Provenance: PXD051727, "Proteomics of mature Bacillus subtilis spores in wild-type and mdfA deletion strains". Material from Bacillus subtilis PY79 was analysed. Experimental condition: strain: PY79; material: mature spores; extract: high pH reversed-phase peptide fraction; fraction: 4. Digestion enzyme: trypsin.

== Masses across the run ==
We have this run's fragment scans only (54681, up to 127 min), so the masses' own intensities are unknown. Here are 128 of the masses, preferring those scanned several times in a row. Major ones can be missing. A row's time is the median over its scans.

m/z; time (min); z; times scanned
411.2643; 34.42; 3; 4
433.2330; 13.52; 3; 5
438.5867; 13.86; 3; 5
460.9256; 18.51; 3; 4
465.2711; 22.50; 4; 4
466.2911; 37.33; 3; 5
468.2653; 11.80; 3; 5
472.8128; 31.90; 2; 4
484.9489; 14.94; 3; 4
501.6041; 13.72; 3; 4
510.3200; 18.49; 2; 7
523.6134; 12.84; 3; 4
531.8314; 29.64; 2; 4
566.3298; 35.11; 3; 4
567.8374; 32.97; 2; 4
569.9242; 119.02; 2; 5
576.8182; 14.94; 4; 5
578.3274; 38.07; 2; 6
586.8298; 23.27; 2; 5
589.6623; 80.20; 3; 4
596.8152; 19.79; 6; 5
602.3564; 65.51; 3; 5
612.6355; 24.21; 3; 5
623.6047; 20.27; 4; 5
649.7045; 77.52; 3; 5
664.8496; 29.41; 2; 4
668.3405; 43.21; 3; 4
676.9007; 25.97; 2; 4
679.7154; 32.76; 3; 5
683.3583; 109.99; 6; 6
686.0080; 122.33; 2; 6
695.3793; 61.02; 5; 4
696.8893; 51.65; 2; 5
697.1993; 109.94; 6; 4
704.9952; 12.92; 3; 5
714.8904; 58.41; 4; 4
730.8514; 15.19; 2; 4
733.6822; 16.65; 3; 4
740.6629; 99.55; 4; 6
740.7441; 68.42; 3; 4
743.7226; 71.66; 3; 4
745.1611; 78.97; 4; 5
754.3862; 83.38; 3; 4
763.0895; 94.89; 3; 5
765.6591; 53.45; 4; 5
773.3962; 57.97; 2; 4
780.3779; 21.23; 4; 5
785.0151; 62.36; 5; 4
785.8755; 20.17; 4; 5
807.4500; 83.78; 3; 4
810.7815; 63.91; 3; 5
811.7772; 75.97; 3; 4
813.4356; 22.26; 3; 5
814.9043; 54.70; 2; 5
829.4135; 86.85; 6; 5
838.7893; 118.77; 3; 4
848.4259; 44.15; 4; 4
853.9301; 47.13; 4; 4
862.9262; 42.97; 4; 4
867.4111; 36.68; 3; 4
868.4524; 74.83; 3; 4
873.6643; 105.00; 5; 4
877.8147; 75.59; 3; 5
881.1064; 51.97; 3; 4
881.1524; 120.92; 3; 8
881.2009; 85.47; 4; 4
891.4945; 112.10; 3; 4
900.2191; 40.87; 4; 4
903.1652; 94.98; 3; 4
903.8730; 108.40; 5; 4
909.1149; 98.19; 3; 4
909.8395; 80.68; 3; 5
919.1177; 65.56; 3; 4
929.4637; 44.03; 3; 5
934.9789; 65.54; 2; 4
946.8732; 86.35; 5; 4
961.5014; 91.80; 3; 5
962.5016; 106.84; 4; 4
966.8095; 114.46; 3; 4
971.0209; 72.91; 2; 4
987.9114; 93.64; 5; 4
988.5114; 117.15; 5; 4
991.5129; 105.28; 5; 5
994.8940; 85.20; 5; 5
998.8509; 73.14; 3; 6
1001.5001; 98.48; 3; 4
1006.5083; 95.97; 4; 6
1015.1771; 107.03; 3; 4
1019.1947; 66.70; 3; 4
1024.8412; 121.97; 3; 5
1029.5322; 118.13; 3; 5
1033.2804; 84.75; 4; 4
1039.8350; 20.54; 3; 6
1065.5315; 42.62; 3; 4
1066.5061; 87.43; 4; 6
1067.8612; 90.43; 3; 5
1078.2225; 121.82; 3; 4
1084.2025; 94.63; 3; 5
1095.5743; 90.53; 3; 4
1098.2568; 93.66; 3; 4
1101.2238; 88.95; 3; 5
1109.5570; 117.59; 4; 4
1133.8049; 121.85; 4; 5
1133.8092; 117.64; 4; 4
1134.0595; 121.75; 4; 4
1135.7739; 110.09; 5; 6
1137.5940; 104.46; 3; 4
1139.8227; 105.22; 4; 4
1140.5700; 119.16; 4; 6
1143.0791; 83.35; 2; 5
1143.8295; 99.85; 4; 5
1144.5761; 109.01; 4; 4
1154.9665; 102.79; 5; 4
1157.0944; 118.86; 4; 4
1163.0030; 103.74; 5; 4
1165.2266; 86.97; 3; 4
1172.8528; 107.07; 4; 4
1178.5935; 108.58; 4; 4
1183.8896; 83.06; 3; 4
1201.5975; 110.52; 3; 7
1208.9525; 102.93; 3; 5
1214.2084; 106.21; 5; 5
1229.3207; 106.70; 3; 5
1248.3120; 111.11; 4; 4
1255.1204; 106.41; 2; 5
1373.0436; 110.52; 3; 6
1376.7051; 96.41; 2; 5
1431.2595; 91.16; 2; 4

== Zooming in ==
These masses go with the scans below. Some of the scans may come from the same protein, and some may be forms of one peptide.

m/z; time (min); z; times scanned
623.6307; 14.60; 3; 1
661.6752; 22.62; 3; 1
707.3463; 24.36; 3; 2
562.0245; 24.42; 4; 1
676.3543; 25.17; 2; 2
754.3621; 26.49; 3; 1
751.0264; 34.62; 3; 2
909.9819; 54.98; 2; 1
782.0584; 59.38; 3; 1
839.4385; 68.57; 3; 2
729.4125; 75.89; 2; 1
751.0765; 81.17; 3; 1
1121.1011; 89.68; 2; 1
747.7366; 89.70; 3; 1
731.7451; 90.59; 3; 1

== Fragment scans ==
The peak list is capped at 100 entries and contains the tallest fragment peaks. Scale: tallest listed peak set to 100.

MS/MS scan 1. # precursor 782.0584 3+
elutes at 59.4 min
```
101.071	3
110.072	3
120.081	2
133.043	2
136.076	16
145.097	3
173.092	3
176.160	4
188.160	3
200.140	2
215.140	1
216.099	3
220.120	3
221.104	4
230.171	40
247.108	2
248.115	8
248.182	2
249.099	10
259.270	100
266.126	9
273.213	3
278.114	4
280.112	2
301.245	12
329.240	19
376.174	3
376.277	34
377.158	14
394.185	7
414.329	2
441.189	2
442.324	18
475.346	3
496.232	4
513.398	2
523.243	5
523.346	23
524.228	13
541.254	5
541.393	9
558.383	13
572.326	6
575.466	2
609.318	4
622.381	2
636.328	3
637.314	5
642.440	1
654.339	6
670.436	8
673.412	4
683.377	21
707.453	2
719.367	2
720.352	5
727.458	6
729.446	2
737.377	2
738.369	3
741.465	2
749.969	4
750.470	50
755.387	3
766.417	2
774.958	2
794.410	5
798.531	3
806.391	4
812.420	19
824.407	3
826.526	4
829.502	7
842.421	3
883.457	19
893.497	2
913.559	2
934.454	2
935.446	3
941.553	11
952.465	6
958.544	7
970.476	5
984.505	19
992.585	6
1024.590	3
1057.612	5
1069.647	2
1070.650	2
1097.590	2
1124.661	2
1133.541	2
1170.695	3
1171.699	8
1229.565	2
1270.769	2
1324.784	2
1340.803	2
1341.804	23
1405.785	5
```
Fragment ions: 376.277 -> y1 +K(tmt); 523.346 -> y2 +F; 683.377 -> y3 +C(cam); 812.420 -> y4 +E; 883.457 -> y5 +A; 984.505 -> y6 +T; 1097.590 -> y7 +I; 266.126 -> b2 +QH; 394.185 -> b3 +Q; 541.254 -> b4 +F; 654.339 -> b5 +I; 755.387 -> b6 +T; 842.421 -> b7 +S; 970.476 -> b8 +Q; 1133.541 -> b9 +Y; 794.410 -> y4-H2O; 248.115 -> b2-H2O; 249.099 -> b2-NH3; 376.174 -> b3-H2O; 377.158 -> b3-NH3; 523.243 -> b4-H2O; 524.228 -> b4-NH3; 636.328 -> b5-H2O; 637.314 -> b5-NH3; 737.377 -> b6-H2O; 824.407 -> b7-H2O; 952.465 -> b8-H2O; 1229.565 -> b10-H2O; 101.071 -> a1; 110.072 -> immonium H; 120.081 -> immonium F; 133.043 -> immonium C(cam); 136.076 -> immonium Y; 230.171 -> cleaved tag
What it could be:
1) QHQFITSQYNITAEC(cam)FK(tmt) - secure
Protein: Spore coat protein F-like protein YhcQ (yhcQ, P54601)

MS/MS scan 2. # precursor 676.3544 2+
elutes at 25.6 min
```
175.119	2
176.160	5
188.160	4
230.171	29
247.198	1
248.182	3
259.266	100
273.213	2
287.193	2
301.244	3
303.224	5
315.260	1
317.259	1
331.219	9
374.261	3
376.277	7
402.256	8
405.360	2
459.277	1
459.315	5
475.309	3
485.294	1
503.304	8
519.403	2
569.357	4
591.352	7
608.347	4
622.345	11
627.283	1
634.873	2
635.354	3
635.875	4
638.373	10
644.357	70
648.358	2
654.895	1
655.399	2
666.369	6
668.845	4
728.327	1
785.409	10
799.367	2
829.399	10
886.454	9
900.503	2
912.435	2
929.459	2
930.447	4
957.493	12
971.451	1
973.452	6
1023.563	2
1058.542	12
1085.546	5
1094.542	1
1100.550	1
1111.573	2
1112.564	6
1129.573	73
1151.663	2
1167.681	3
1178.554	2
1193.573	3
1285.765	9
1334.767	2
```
Fragment ions: 376.277 -> y1 +K(tmt); 331.219 -> b1 +(tmt)-T; 402.256 -> b2 +A; 503.304 -> b3 +T; 666.369 -> b4 +Y; 829.399 -> b5 +M(diox); 459.315 -> y2-CH4SO; 622.345 -> y3-CH4SO; 785.409 -> y4-CH4SO; 886.454 -> y5-CH4SO; 957.493 -> y6-CH4SO; 485.294 -> b3-H2O; 648.358 -> b4-H2O; 912.435 -> b6-CH4SO; 303.224 -> a1; 374.261 -> a2; 475.309 -> a3; 638.373 -> a4; 644.357 -> p-CH4SO 2+; 230.171 -> cleaved tag
What it could be:
1) (tmt)-TATYM(diox)M(ox)K(tmt) - uncertain
Protein: Spore coat protein F-like protein YhcQ (yhcQ, P54601), if the peptide is right

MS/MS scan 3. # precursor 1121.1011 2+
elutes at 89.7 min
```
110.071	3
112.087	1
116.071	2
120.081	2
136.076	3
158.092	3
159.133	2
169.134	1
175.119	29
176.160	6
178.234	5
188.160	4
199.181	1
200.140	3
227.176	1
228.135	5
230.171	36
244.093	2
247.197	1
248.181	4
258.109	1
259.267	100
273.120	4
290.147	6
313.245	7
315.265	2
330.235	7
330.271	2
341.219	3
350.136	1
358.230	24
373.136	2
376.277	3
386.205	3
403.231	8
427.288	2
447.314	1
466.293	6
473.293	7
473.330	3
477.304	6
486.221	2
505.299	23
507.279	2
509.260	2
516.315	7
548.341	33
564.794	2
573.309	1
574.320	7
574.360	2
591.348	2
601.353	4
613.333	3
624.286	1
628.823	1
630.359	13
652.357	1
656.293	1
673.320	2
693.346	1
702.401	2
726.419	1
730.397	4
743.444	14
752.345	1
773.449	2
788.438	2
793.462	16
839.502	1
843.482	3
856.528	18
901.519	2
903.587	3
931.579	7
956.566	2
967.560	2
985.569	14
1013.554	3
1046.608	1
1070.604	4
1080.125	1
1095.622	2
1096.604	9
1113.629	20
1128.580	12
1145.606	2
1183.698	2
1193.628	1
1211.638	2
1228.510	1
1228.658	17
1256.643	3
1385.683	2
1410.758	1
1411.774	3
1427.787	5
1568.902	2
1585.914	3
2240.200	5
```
Fragment ions: 175.119 -> y1 +R; 290.147 -> y2 +D; 403.231 -> y3 +L; 516.315 -> y4 +I; 630.359 -> y5 +N; 743.444 -> y6 +L; 856.528 -> y7 +L; 985.569 -> y8 +E; 1113.629 -> y9 +Q; 1228.658 -> y10 +D; 1585.914 -> y11 +K(tmt); 793.462 -> y11 2+; 358.230 -> b1 +(tmt)-Q; 505.299 -> b2 +F; 656.293 -> b3 +C(triox); 1013.554 -> b4 +K(tmt); 1128.580 -> b5 +D; 1256.643 -> b6 +Q; 1385.683 -> b7 +E; 693.346 -> b7 2+; 158.092 -> y1-NH3; 273.120 -> y2-NH3; 386.205 -> y3-NH3; 613.333 -> y5-NH3; 726.419 -> y6-NH3; 839.502 -> y7-NH3; 967.560 -> y8-H2O; 1095.622 -> y9-H2O; 1096.604 -> y9-NH3; 1211.638 -> y10-NH3; 1568.902 -> y11-NH3; 330.235 -> a1; 477.304 -> a2; 199.181 -> LL-CO internal; 200.140 -> LN-CO internal; 227.176 -> LL internal; 228.135 -> LN internal; 244.093 -> DQ internal; 258.109 -> QE internal; 341.219 -> LLN internal; 373.136 -> DQE internal; 473.293 -> K(tmt)D internal; 486.221 -> DQEL internal; 509.260 -> C(triox)K(tmt) internal; 601.353 -> K(tmt)DQ internal; 624.286 -> C(triox)K(tmt)D internal; 730.397 -> K(tmt)DQE internal; 752.345 -> C(triox)K(tmt)DQ internal; 112.087 -> immonium R-NH3; 120.081 -> immonium F; 230.171 -> cleaved tag
What it could be:
1) (tmt)-QFC(triox)K(tmt)DQELLNILDR - probable
Protein: Spore coat protein F-like protein YhcQ (yhcQ, P54601)

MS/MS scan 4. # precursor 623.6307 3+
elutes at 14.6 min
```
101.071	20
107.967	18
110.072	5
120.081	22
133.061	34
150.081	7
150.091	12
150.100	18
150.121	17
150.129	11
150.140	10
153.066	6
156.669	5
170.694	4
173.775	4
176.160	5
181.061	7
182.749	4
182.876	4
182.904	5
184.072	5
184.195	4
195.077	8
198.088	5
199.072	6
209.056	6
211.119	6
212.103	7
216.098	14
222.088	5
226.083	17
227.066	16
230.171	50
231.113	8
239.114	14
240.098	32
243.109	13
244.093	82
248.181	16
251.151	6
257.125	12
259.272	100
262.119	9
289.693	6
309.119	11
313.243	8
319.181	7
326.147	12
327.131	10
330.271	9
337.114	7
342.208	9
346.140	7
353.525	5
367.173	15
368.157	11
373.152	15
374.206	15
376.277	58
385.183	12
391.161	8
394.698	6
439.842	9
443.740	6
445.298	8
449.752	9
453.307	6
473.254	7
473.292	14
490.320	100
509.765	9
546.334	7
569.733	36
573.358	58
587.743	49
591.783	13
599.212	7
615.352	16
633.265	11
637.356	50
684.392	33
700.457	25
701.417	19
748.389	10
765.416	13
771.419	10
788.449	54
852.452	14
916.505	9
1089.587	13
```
Fragment ions: 376.277 -> y1 +K(tmt); 490.320 -> y2 +N; 637.356 -> y3 +M(ox); 319.181 -> y3 2+; 765.416 -> y4 +Q; 852.452 -> y5 +S; 244.093 -> b2 +DQ; 391.161 -> b3 +F; 633.265 -> b5 +NQ; 473.292 -> y2-NH3; 573.358 -> y3-CH4SO; 701.417 -> y4-CH4SO; 748.389 -> y4-NH3; 788.449 -> y5-CH4SO; 916.505 -> y6-CH4SO; 226.083 -> b2-H2O; 227.066 -> b2-NH3; 373.152 -> b3-H2O; 216.098 -> a2; 385.183 -> QQQ internal; 101.071 -> immonium Q; 120.081 -> immonium F; 230.171 -> cleaved tag
What it could be:
1) DQFNQQQQSQM(ox)NK(tmt) - secure
Protein: Spore coat protein F-like protein YhcQ (yhcQ, P54601)

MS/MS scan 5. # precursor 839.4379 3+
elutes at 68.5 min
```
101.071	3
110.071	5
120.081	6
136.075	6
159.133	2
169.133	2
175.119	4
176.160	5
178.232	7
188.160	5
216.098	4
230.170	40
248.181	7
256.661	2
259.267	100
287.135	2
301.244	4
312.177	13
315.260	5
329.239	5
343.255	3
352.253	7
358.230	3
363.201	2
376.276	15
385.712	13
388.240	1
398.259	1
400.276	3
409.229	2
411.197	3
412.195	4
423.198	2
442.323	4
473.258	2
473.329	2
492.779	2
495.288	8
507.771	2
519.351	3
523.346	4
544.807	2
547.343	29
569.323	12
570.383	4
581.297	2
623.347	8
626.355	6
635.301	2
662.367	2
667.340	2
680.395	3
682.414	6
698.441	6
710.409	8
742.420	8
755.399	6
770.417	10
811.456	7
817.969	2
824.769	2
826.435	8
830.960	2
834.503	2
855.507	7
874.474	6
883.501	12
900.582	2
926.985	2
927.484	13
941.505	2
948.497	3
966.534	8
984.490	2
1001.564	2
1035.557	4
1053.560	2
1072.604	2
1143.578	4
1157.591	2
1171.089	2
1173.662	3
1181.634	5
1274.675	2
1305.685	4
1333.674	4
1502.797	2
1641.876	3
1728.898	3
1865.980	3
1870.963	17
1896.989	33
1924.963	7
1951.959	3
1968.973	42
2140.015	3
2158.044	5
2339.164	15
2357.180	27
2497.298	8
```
Fragment ions: 376.276 -> y1 +K(tmt); 523.346 -> y2 +F; 626.355 -> y3 +C; 755.399 -> y4 +E; 826.435 -> y5 +A; 927.484 -> y6 +T; 358.230 -> b1 +(tmt)-Q; 495.288 -> b2 +H; 623.347 -> b3 +Q; 312.177 -> b3 2+; 770.417 -> b4 +F; 385.712 -> b4 2+; 883.501 -> b5 +I; 492.779 -> b6 2+ +T; 1728.898 -> y13-H2O; 966.534 -> b6-H2O; 1053.560 -> b7-H2O; 1181.634 -> b8-H2O; 742.420 -> a4; 855.507 -> a5; 101.071 -> immonium Q; 110.071 -> immonium H; 120.081 -> immonium F; 136.075 -> immonium Y; 230.170 -> cleaved tag
What it could be:
1) (tmt)-QHQFITSQYNITAECFK(tmt) - secure
Protein: Spore coat protein F-like protein YhcQ (yhcQ, P54601)

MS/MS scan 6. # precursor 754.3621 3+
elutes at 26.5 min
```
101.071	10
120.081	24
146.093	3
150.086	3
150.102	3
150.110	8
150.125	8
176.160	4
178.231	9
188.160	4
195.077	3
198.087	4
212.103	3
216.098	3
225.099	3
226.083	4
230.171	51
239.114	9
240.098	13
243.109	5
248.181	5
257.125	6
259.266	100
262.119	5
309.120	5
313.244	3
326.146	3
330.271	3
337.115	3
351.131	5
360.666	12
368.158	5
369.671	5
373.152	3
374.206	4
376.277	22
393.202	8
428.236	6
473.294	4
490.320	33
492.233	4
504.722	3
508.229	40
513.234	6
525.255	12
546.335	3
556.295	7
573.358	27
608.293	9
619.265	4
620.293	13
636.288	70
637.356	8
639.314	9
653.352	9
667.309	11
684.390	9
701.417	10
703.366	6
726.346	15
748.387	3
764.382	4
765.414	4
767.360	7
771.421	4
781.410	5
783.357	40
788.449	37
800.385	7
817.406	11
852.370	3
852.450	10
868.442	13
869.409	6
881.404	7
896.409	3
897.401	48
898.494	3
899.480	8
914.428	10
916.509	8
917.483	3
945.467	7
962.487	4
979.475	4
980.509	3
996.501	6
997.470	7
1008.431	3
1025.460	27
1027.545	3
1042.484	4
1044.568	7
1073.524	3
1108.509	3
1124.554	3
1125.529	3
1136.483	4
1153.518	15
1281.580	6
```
Relative to scan 4, this peptide measures about 392.19 Da heavier. The peaks in common include that scan's y1, y2, y3, y4 and y5. Moved by the same mass: that scan's b2 to 636.288 (b3 here), b3 to 783.357 (b4 here), b5 to 1025.460 (b6 here).
Fragment ions: 376.277 -> y1 +K(tmt); 490.320 -> y2 +N; 637.356 -> y3 +M(ox); 765.414 -> y4 +Q; 852.450 -> y5 +S; 980.509 -> y6 +Q; 393.202 -> b1 +(tmt)-M(diox); 508.229 -> b2 +D; 636.288 -> b3 +Q; 783.357 -> b4 +F; 897.401 -> b5 +N; 1025.460 -> b6 +Q; 1153.518 -> b7 +Q; 1281.580 -> b8 +Q; 473.294 -> y2-NH3; 573.358 -> y3-CH4SO; 701.417 -> y4-CH4SO; 748.387 -> y4-NH3; 788.449 -> y5-CH4SO; 916.509 -> y6-CH4SO; 962.487 -> y6-H2O; 1044.568 -> y7-CH4SO; 619.265 -> b3-NH3; 1008.431 -> b6-NH3; 1136.483 -> b7-NH3; 608.293 -> a3; 869.409 -> a5; 997.470 -> a6; 1125.529 -> a7; 101.071 -> immonium Q; 120.081 -> immonium F; 230.171 -> cleaved tag
What it could be:
1) (tmt)-M(diox)DQFNQQQQSQM(ox)NK(tmt) - probable
Protein: Spore coat protein F-like protein YhcQ (yhcQ, P54601)

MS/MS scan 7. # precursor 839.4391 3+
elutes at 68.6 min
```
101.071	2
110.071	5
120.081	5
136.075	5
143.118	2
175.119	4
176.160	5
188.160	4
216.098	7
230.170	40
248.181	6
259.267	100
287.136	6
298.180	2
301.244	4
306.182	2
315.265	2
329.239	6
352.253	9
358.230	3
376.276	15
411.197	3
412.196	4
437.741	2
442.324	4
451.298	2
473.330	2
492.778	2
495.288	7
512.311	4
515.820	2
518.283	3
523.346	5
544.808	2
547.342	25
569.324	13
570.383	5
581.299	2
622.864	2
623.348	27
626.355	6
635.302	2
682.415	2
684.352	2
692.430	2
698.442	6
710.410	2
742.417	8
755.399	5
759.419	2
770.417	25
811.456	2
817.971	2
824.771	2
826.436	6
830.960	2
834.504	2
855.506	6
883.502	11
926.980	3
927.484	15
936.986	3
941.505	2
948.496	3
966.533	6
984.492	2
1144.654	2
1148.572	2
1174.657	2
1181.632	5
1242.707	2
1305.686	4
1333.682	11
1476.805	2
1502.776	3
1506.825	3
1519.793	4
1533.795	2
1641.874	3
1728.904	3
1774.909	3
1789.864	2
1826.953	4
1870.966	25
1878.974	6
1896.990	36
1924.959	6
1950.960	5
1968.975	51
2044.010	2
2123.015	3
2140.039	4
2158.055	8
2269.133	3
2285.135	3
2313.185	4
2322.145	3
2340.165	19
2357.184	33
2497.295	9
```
Same precursor as scan 5 and at about the same time. Recurring here: that scan's b5, b6 2+, y1, y2, y3, y4, y5 and y6.
Fragment ions: 376.276 -> y1 +K(tmt); 523.346 -> y2 +F; 626.355 -> y3 +C; 755.399 -> y4 +E; 826.436 -> y5 +A; 927.484 -> y6 +T; 358.230 -> b1 +(tmt)-Q; 495.288 -> b2 +H; 623.348 -> b3 +Q; 770.417 -> b4 +F; 883.502 -> b5 +I; 492.778 -> b6 2+ +T; 966.533 -> b6-H2O; 1181.632 -> b8-H2O; 936.986 -> b14-H2O 2+; 2123.015 -> b16-H2O; 742.417 -> a4; 855.506 -> a5; 101.071 -> immonium Q; 110.071 -> immonium H; 120.081 -> immonium F; 136.075 -> immonium Y; 230.170 -> cleaved tag
What it could be:
1) (tmt)-QHQFITSQYNITAECFK(tmt) - secure
Protein: Spore coat protein F-like protein YhcQ (yhcQ, P54601)

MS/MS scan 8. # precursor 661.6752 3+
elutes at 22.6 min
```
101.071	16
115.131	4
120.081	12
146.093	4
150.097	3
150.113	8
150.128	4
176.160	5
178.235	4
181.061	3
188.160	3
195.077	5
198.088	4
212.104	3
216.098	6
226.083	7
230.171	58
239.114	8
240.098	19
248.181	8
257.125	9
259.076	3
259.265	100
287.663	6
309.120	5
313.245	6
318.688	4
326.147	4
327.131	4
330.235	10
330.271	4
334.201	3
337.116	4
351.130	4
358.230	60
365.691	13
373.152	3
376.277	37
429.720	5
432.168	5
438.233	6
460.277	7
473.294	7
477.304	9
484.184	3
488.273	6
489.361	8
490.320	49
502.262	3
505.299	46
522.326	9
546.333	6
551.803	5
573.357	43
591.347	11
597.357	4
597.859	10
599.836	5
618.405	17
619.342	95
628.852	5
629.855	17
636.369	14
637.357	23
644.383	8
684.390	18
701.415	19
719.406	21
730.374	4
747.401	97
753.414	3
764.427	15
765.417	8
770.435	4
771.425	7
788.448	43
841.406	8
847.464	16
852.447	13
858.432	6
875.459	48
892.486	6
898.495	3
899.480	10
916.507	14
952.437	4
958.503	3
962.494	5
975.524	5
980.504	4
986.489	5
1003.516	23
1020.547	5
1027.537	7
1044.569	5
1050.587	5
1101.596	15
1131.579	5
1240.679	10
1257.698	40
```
Relative to scan 4, this peptide measures about 114.13 Da heavier. Recurring here: scan 4's y1, y2, y3, y4 and y5. Moved by the same mass: that scan's b2 to 358.230 (b1 here), b3 to 505.299 (b2 here), b5 to 747.401 (b4 here).
Fragment ions: 376.277 -> y1 +K(tmt); 490.320 -> y2 +N; 637.357 -> y3 +M(ox); 765.417 -> y4 +Q; 852.447 -> y5 +S; 980.504 -> y6 +Q; 358.230 -> b1 +(tmt)-Q; 505.299 -> b2 +F; 619.342 -> b3 +N; 747.401 -> b4 +Q; 875.459 -> b5 +Q; 1003.516 -> b6 +Q; 1131.579 -> b7 +Q; 473.294 -> y2-NH3; 573.357 -> y3-CH4SO; 701.415 -> y4-CH4SO; 788.448 -> y5-CH4SO; 916.507 -> y6-CH4SO; 962.494 -> y6-H2O; 1044.569 -> y7-CH4SO; 488.273 -> b2-NH3; 730.374 -> b4-NH3; 858.432 -> b5-NH3; 986.489 -> b6-NH3; 330.235 -> a1; 477.304 -> a2; 591.347 -> a3; 719.406 -> a4; 847.464 -> a5; 975.524 -> a6; 198.088 -> QS-H2O internal; 216.098 -> QS internal; 257.125 -> QQ internal; 101.071 -> immonium Q; 120.081 -> immonium F; 230.171 -> cleaved tag
What it could be:
1) (tmt)-QFNQQQQSQM(ox)NK(tmt) - secure
Protein: Spore coat protein F-like protein YhcQ (yhcQ, P54601)

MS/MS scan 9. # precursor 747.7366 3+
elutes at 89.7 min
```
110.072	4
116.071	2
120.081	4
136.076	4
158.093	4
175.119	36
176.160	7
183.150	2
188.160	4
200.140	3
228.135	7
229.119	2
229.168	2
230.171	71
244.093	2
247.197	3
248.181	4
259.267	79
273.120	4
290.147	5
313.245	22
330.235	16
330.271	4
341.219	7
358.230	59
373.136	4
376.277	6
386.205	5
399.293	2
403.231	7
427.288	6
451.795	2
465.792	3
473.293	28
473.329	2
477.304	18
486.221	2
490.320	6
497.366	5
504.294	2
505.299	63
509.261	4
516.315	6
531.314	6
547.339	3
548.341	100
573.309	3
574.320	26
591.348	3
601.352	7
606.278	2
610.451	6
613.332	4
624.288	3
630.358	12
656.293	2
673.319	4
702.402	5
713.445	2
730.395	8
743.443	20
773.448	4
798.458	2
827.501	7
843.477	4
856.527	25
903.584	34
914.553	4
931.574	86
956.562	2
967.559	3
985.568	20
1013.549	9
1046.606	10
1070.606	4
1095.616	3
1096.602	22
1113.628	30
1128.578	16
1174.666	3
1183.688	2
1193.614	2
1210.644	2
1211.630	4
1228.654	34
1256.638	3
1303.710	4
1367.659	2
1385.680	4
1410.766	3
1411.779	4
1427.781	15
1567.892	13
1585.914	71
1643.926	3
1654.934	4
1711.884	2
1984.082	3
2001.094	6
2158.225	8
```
Same neutral mass as scan 3, at another charge and at about the same time. Shared peaks include that scan's y4, y5, y6, y7, y8, y9, y10 and y11.
Fragment ions: 175.119 -> y1 +R; 290.147 -> y2 +D; 403.231 -> y3 +L; 516.315 -> y4 +I; 630.358 -> y5 +N; 743.443 -> y6 +L; 856.527 -> y7 +L; 985.568 -> y8 +E; 1113.628 -> y9 +Q; 1228.654 -> y10 +D; 1585.914 -> y11 +K(tmt); 358.230 -> b1 +(tmt)-Q; 505.299 -> b2 +F; 656.293 -> b3 +C(triox); 1013.549 -> b4 +K(tmt); 1128.578 -> b5 +D; 1256.638 -> b6 +Q; 1385.680 -> b7 +E; 158.093 -> y1-NH3; 273.120 -> y2-NH3; 386.205 -> y3-NH3; 613.332 -> y5-NH3; 967.559 -> y8-H2O; 1095.616 -> y9-H2O; 1096.602 -> y9-NH3; 1210.644 -> y10-H2O; 1211.630 -> y10-NH3; 1567.892 -> y11-H2O; 1367.659 -> b7-H2O; 330.235 -> a1; 477.304 -> a2; 200.140 -> LN-CO internal; 228.135 -> LN internal; 229.119 -> LD internal; 244.093 -> DQ internal; 341.219 -> LLN internal; 373.136 -> DQE internal; 473.293 -> K(tmt)D internal; 486.221 -> DQEL internal; 509.261 -> C(triox)K(tmt) internal; 601.352 -> K(tmt)DQ internal; 624.288 -> C(triox)K(tmt)D internal; 730.395 -> K(tmt)DQE internal; 120.081 -> immonium F; 230.171 -> cleaved tag
What it could be:
1) (tmt)-QFC(triox)K(tmt)DQELLNILDR - probable
Protein: Spore coat protein F-like protein YhcQ (yhcQ, P54601)

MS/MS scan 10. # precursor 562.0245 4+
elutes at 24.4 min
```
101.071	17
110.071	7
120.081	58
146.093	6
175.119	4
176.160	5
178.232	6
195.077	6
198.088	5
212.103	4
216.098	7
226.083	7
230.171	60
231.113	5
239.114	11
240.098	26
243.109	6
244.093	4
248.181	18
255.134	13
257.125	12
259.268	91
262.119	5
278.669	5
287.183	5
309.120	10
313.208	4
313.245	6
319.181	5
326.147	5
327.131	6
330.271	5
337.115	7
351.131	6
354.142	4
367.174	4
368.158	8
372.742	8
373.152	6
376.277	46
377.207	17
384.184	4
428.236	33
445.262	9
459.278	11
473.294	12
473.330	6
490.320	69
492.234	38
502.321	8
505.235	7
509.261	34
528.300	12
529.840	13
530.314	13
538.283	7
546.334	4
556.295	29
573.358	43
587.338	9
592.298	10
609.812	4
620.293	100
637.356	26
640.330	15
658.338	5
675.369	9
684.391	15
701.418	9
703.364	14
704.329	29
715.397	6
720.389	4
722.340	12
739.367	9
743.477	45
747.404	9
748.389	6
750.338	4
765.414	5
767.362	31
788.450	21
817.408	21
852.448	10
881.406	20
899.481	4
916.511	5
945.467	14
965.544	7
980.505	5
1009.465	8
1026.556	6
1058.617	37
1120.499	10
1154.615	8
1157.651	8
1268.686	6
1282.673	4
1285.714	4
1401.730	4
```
Against scan 6, the neutral mass is about 16.00 Da lighter. Recurring here: that scan's y1, y2, y3, y4, y5 and y6. Moved by the same mass: that scan's b1 to 377.207, b2 to 492.234, b3 to 620.293, b4 to 767.362, b5 to 881.406.
Fragment ions: 376.277 -> y1 +K(tmt); 490.320 -> y2 +N; 637.356 -> y3 +M(ox); 319.181 -> y3 2+; 765.414 -> y4 +Q; 852.448 -> y5 +S; 980.505 -> y6 +Q; 377.207 -> b1 +(tmt)-M(ox); 492.234 -> b2 +D; 620.293 -> b3 +Q; 767.362 -> b4 +F; 881.406 -> b5 +N; 1009.465 -> b6 +Q; 473.294 -> y2-NH3; 573.358 -> y3-CH4SO; 287.183 -> y3-CH4SO 2+; 701.418 -> y4-CH4SO; 747.404 -> y4-H2O; 748.389 -> y4-NH3; 788.450 -> y5-CH4SO; 916.511 -> y6-CH4SO; 609.812 -> y8-H2O 2+; 428.236 -> b2-CH4SO; 556.295 -> b3-CH4SO; 703.364 -> b4-CH4SO; 750.338 -> b4-NH3; 817.408 -> b5-CH4SO; 945.467 -> b6-CH4SO; 1120.499 -> b7-NH3; 592.298 -> a3; 739.367 -> a4; 101.071 -> immonium Q; 120.081 -> immonium F; 230.171 -> cleaved tag
What it could be:
1) (tmt)-M(ox)DQFNQQQQSQM(ox)NK(tmt) - secure
Protein: Spore coat protein F-like protein YhcQ (yhcQ, P54601)

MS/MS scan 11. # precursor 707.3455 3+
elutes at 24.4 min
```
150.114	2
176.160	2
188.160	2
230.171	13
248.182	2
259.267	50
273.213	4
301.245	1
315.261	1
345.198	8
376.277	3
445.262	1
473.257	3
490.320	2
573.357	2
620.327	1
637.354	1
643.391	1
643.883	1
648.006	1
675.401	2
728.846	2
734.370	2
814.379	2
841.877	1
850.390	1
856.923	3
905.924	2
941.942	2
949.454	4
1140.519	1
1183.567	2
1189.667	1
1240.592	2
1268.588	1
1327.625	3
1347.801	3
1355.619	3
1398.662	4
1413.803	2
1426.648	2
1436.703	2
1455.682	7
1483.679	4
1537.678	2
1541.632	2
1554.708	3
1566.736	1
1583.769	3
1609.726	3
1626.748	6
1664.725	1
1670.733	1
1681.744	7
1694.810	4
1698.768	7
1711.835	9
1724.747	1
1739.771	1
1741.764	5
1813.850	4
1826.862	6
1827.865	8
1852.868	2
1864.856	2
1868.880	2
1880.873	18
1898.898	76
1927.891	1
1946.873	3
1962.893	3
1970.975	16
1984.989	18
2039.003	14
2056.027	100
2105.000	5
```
Fragment ions: no assignments
What it could be: not identified

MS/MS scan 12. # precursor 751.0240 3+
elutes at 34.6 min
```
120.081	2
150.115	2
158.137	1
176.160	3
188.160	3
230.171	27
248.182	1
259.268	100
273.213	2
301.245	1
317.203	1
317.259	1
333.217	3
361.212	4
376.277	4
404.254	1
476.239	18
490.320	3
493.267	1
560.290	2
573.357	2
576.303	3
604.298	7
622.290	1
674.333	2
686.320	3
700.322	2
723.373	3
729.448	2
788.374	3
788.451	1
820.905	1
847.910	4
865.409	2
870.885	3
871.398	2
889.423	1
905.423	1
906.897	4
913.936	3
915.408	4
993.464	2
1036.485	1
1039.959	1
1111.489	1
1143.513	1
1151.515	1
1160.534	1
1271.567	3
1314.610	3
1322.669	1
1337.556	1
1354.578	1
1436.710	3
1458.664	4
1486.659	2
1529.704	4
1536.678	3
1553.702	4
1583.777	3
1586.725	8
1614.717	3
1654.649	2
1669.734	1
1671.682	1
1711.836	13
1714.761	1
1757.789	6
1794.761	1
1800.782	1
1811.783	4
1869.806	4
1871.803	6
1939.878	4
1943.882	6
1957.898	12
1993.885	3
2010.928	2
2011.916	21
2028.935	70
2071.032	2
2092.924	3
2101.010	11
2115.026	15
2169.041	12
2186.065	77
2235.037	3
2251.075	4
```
Fragment ions: no assignments
What it could be: unassigned

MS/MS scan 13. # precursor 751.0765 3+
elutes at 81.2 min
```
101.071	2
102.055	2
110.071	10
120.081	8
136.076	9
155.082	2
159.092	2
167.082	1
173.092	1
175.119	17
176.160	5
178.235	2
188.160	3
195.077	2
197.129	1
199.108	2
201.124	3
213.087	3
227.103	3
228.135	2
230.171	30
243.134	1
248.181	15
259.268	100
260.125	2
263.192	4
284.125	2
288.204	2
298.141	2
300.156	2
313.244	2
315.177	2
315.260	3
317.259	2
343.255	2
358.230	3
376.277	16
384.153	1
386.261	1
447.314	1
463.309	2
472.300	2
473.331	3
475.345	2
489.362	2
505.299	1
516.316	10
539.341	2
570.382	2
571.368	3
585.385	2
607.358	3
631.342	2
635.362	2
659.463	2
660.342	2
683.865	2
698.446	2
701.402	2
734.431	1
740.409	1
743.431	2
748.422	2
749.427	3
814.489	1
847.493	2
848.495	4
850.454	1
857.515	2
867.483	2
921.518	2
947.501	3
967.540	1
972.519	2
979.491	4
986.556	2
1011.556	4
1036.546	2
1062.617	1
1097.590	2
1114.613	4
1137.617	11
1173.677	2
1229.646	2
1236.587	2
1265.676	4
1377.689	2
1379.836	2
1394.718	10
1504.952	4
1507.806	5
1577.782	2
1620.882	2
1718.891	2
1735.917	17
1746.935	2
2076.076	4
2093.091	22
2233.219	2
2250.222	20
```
Against scan 9, this peptide measures about 10.02 Da heavier. Recurring here: that scan's b1, b2, y1 and y4.
Fragment ions: 175.119 -> y1 +R; 516.316 -> y4 +ILD; 631.342 -> y5 +N(deam); 857.515 -> y7 +LL; 986.556 -> y8 +E; 1114.613 -> y9 +Q; 1229.646 -> y10 +D; 1746.935 -> y12 +C(cam)K(tmt); 947.501 -> y13 2+ +F; 358.230 -> b1 +(tmt)-Q; 505.299 -> b2 +F; 1137.617 -> b5 +C(cam)K(tmt)D; 1265.676 -> b6 +Q; 1394.718 -> b7 +E; 1507.806 -> b8 +L; 1620.882 -> b9 +L; 1735.917 -> b10 +N(deam); 1097.590 -> y9-NH3; 1377.689 -> b7-NH3; 1718.891 -> b10-NH3; 101.071 -> immonium Q; 102.055 -> immonium E; 120.081 -> immonium F; 230.171 -> cleaved tag
What it could be:
1) (tmt)-QFC(cam)K(tmt)DQELLN(deam)ILDR - secure
Protein: Spore coat protein F-like protein YhcQ (yhcQ, P54601)

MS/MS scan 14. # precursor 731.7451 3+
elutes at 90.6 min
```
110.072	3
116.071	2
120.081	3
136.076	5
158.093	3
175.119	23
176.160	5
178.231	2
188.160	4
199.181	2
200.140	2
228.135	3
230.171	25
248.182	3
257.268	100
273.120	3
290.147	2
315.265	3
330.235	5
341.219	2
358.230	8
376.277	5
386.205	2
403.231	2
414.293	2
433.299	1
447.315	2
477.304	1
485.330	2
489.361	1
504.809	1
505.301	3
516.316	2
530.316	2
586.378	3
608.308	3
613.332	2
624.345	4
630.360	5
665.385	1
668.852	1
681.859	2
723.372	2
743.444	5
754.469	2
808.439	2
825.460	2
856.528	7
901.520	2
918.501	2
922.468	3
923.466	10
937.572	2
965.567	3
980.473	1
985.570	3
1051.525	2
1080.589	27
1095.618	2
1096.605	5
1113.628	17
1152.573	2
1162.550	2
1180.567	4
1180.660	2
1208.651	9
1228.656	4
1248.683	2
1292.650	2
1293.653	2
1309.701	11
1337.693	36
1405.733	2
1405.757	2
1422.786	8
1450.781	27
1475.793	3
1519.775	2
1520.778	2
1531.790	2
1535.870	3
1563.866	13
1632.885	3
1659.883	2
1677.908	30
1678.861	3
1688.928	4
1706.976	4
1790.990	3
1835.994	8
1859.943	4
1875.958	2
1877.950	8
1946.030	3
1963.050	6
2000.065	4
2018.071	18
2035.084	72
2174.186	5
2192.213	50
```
Relative to scan 3, the neutral mass is about 47.97 Da lighter. Recurring here: that scan's y3, y4, y5, y6, y7, y8, y9 and y10. Moved by the same mass: scan 3's b3 to 608.308, b4 to 965.567, b5 to 1080.589, b6 to 1208.651, b7 to 1337.693.
Fragment ions: 175.119 -> y1 +R; 290.147 -> y2 +D; 403.231 -> y3 +L; 516.316 -> y4 +I; 630.360 -> y5 +N; 743.444 -> y6 +L; 856.528 -> y7 +L; 985.570 -> y8 +E; 1113.628 -> y9 +Q; 1228.656 -> y10 +D; 1688.928 -> y12 +CK(tmt); 1835.994 -> y13 +F; 918.501 -> y13 2+; 358.230 -> b1 +(tmt)-Q; 505.301 -> b2 +F; 608.308 -> b3 +C; 965.567 -> b4 +K(tmt); 1080.589 -> b5 +D; 1208.651 -> b6 +Q; 1337.693 -> b7 +E; 1450.781 -> b8 +L; 1563.866 -> b9 +L; 1677.908 -> b10 +N; 1790.990 -> b11 +I; 158.093 -> y1-NH3; 273.120 -> y2-NH3; 386.205 -> y3-NH3; 613.332 -> y5-NH3; 1095.618 -> y9-H2O; 1096.605 -> y9-NH3; 1659.883 -> b10-H2O; 330.235 -> a1; 477.304 -> a2; 937.572 -> a4; 1180.660 -> a6; 1309.701 -> a7; 1422.786 -> a8; 1535.870 -> a9; 341.219 -> LLN internal; 723.372 -> FCK(tmt)D internal; 120.081 -> immonium F; 230.171 -> cleaved tag
What it could be:
1) (tmt)-QFCK(tmt)DQELLNILDR - secure
Protein: Spore coat protein F-like protein YhcQ (yhcQ, P54601)

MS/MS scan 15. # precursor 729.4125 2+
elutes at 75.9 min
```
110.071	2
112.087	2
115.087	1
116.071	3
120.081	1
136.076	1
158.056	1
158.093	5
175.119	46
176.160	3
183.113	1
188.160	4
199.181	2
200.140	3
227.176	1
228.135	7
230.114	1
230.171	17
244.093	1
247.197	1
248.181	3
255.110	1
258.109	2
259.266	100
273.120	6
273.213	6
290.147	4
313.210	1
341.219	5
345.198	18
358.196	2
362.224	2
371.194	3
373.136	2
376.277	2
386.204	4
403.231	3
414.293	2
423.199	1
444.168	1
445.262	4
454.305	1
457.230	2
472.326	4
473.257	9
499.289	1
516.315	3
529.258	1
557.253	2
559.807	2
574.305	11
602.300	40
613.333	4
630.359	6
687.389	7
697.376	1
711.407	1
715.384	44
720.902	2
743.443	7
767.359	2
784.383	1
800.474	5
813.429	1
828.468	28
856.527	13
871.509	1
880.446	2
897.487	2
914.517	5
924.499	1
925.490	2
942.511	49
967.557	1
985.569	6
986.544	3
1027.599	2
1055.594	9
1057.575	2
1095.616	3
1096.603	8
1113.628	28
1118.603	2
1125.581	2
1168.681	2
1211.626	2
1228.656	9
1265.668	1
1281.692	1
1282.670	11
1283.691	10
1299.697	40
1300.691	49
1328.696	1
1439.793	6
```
Against scan 14, the neutral mass is about 735.40 Da lighter. Recurring here: scan 14's y2, y3, y4, y5, y6, y7, y8 and y9. Shifted by that mass: that scan's b6 to 473.257 (b2 here), b7 to 602.300 (b3 here), b8 to 715.384 (b4 here), b9 to 828.468 (b5 here), b10 to 942.511 (b6 here).
Fragment ions: 175.119 -> y1 +R; 290.147 -> y2 +D; 403.231 -> y3 +L; 516.315 -> y4 +I; 630.359 -> y5 +N; 743.443 -> y6 +L; 856.527 -> y7 +L; 985.569 -> y8 +E; 1113.628 -> y9 +Q; 345.198 -> b1 +(tmt)-D; 473.257 -> b2 +Q; 602.300 -> b3 +E; 715.384 -> b4 +L; 828.468 -> b5 +L; 942.511 -> b6 +N; 1055.594 -> b7 +I; 1168.681 -> b8 +L; 158.093 -> y1-NH3; 273.120 -> y2-NH3; 386.204 -> y3-NH3; 499.289 -> y4-NH3; 613.333 -> y5-NH3; 967.557 -> y8-H2O; 1095.616 -> y9-H2O; 1096.603 -> y9-NH3; 697.376 -> b4-H2O; 924.499 -> b6-H2O; 925.490 -> b6-NH3; 445.262 -> a2; 574.305 -> a3; 687.389 -> a4; 800.474 -> a5; 914.517 -> a6; 1027.599 -> a7; 720.902 -> p-NH3 2+; 199.181 -> LL-CO internal; 200.140 -> LN-CO internal; 227.176 -> LL internal; 228.135 -> LN internal; 230.114 -> QE-CO internal; 258.109 -> QE internal; 341.219 -> LLN internal; 371.194 -> QEL internal; 454.305 -> LLNI internal; 112.087 -> immonium R-NH3; 230.171 -> cleaved tag
What it could be:
1) (tmt)-DQELLNILDR - secure
Protein: Spore coat protein F-like protein YhcQ (yhcQ, P54601)

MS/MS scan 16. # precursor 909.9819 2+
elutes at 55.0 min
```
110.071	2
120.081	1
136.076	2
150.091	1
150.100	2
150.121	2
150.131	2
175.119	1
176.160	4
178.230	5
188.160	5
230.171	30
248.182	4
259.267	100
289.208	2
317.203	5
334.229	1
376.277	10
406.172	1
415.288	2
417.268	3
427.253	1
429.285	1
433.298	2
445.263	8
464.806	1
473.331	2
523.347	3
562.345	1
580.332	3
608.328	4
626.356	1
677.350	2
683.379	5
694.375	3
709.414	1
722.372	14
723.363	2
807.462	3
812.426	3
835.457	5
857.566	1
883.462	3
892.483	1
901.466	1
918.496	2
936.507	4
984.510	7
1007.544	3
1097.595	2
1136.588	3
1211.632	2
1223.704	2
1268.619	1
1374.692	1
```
Compared with scan 1, the neutral mass is about 525.20 Da lighter. Shared peaks include that scan's y1, y2, y3, y4, y5, y6 and y7. Moved by the same mass: scan 1's b8 to 445.263 (b2 here), b9 to 608.328 (b3 here).
Fragment ions: 376.277 -> y1 +K(tmt); 523.347 -> y2 +F; 683.379 -> y3 +C(cam); 812.426 -> y4 +E; 883.462 -> y5 +A; 984.510 -> y6 +T; 1097.595 -> y7 +I; 1211.632 -> y8 +N; 1374.692 -> y9 +Y; 317.203 -> b1 +(tmt)-S; 445.263 -> b2 +Q; 608.328 -> b3 +Y; 722.372 -> b4 +N; 835.457 -> b5 +I; 936.507 -> b6 +T; 1007.544 -> b7 +A; 1136.588 -> b8 +E; 427.253 -> b2-H2O; 918.496 -> b6-H2O; 289.208 -> a1; 417.268 -> a2; 580.332 -> a3; 694.375 -> a4; 807.462 -> a5; 901.466 -> p-NH3 2+; 406.172 -> QYN internal; 120.081 -> immonium F; 136.076 -> immonium Y; 230.171 -> cleaved tag
What it could be:
1) (tmt)-SQYNITAEC(cam)FK(tmt) - secure
Protein: Spore coat protein F-like protein YhcQ (yhcQ, P54601)

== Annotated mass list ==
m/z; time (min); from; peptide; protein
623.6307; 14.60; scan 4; DQFNQQQQSQM(ox)NK(tmt); yhcQ
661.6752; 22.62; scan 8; (tmt)-QFNQQQQSQM(ox)NK(tmt); yhcQ
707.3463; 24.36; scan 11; unknown; -
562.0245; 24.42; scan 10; (tmt)-M(ox)DQFNQQQQSQM(ox)NK(tmt); yhcQ
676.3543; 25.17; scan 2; (tmt)-TATYM(diox)M(ox)K(tmt) (only a guess); yhcQ, if the peptide is right
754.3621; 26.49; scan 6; (tmt)-M(diox)DQFNQQQQSQM(ox)NK(tmt); yhcQ
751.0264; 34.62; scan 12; unknown; -
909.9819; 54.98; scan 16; (tmt)-SQYNITAEC(cam)FK(tmt); yhcQ
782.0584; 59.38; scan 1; QHQFITSQYNITAEC(cam)FK(tmt); yhcQ
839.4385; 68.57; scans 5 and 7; (tmt)-QHQFITSQYNITAECFK(tmt); yhcQ
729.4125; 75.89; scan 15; (tmt)-DQELLNILDR; yhcQ
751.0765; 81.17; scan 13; (tmt)-QFC(cam)K(tmt)DQELLN(deam)ILDR; yhcQ
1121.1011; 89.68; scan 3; (tmt)-QFC(triox)K(tmt)DQELLNILDR; yhcQ
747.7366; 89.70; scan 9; (tmt)-QFC(triox)K(tmt)DQELLNILDR; yhcQ
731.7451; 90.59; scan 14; (tmt)-QFCK(tmt)DQELLNILDR; yhcQ

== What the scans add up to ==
- Scans 1, 3, 4, 5, 6, 7, 8, 9, 10, 13, 14, 15 and 16: 7 peptides of Spore coat protein F-like protein YhcQ (yhcQ, P54601). These scans cover residues 1-14 and 51-81 of its 217 residues. Scan 2 may belong here too.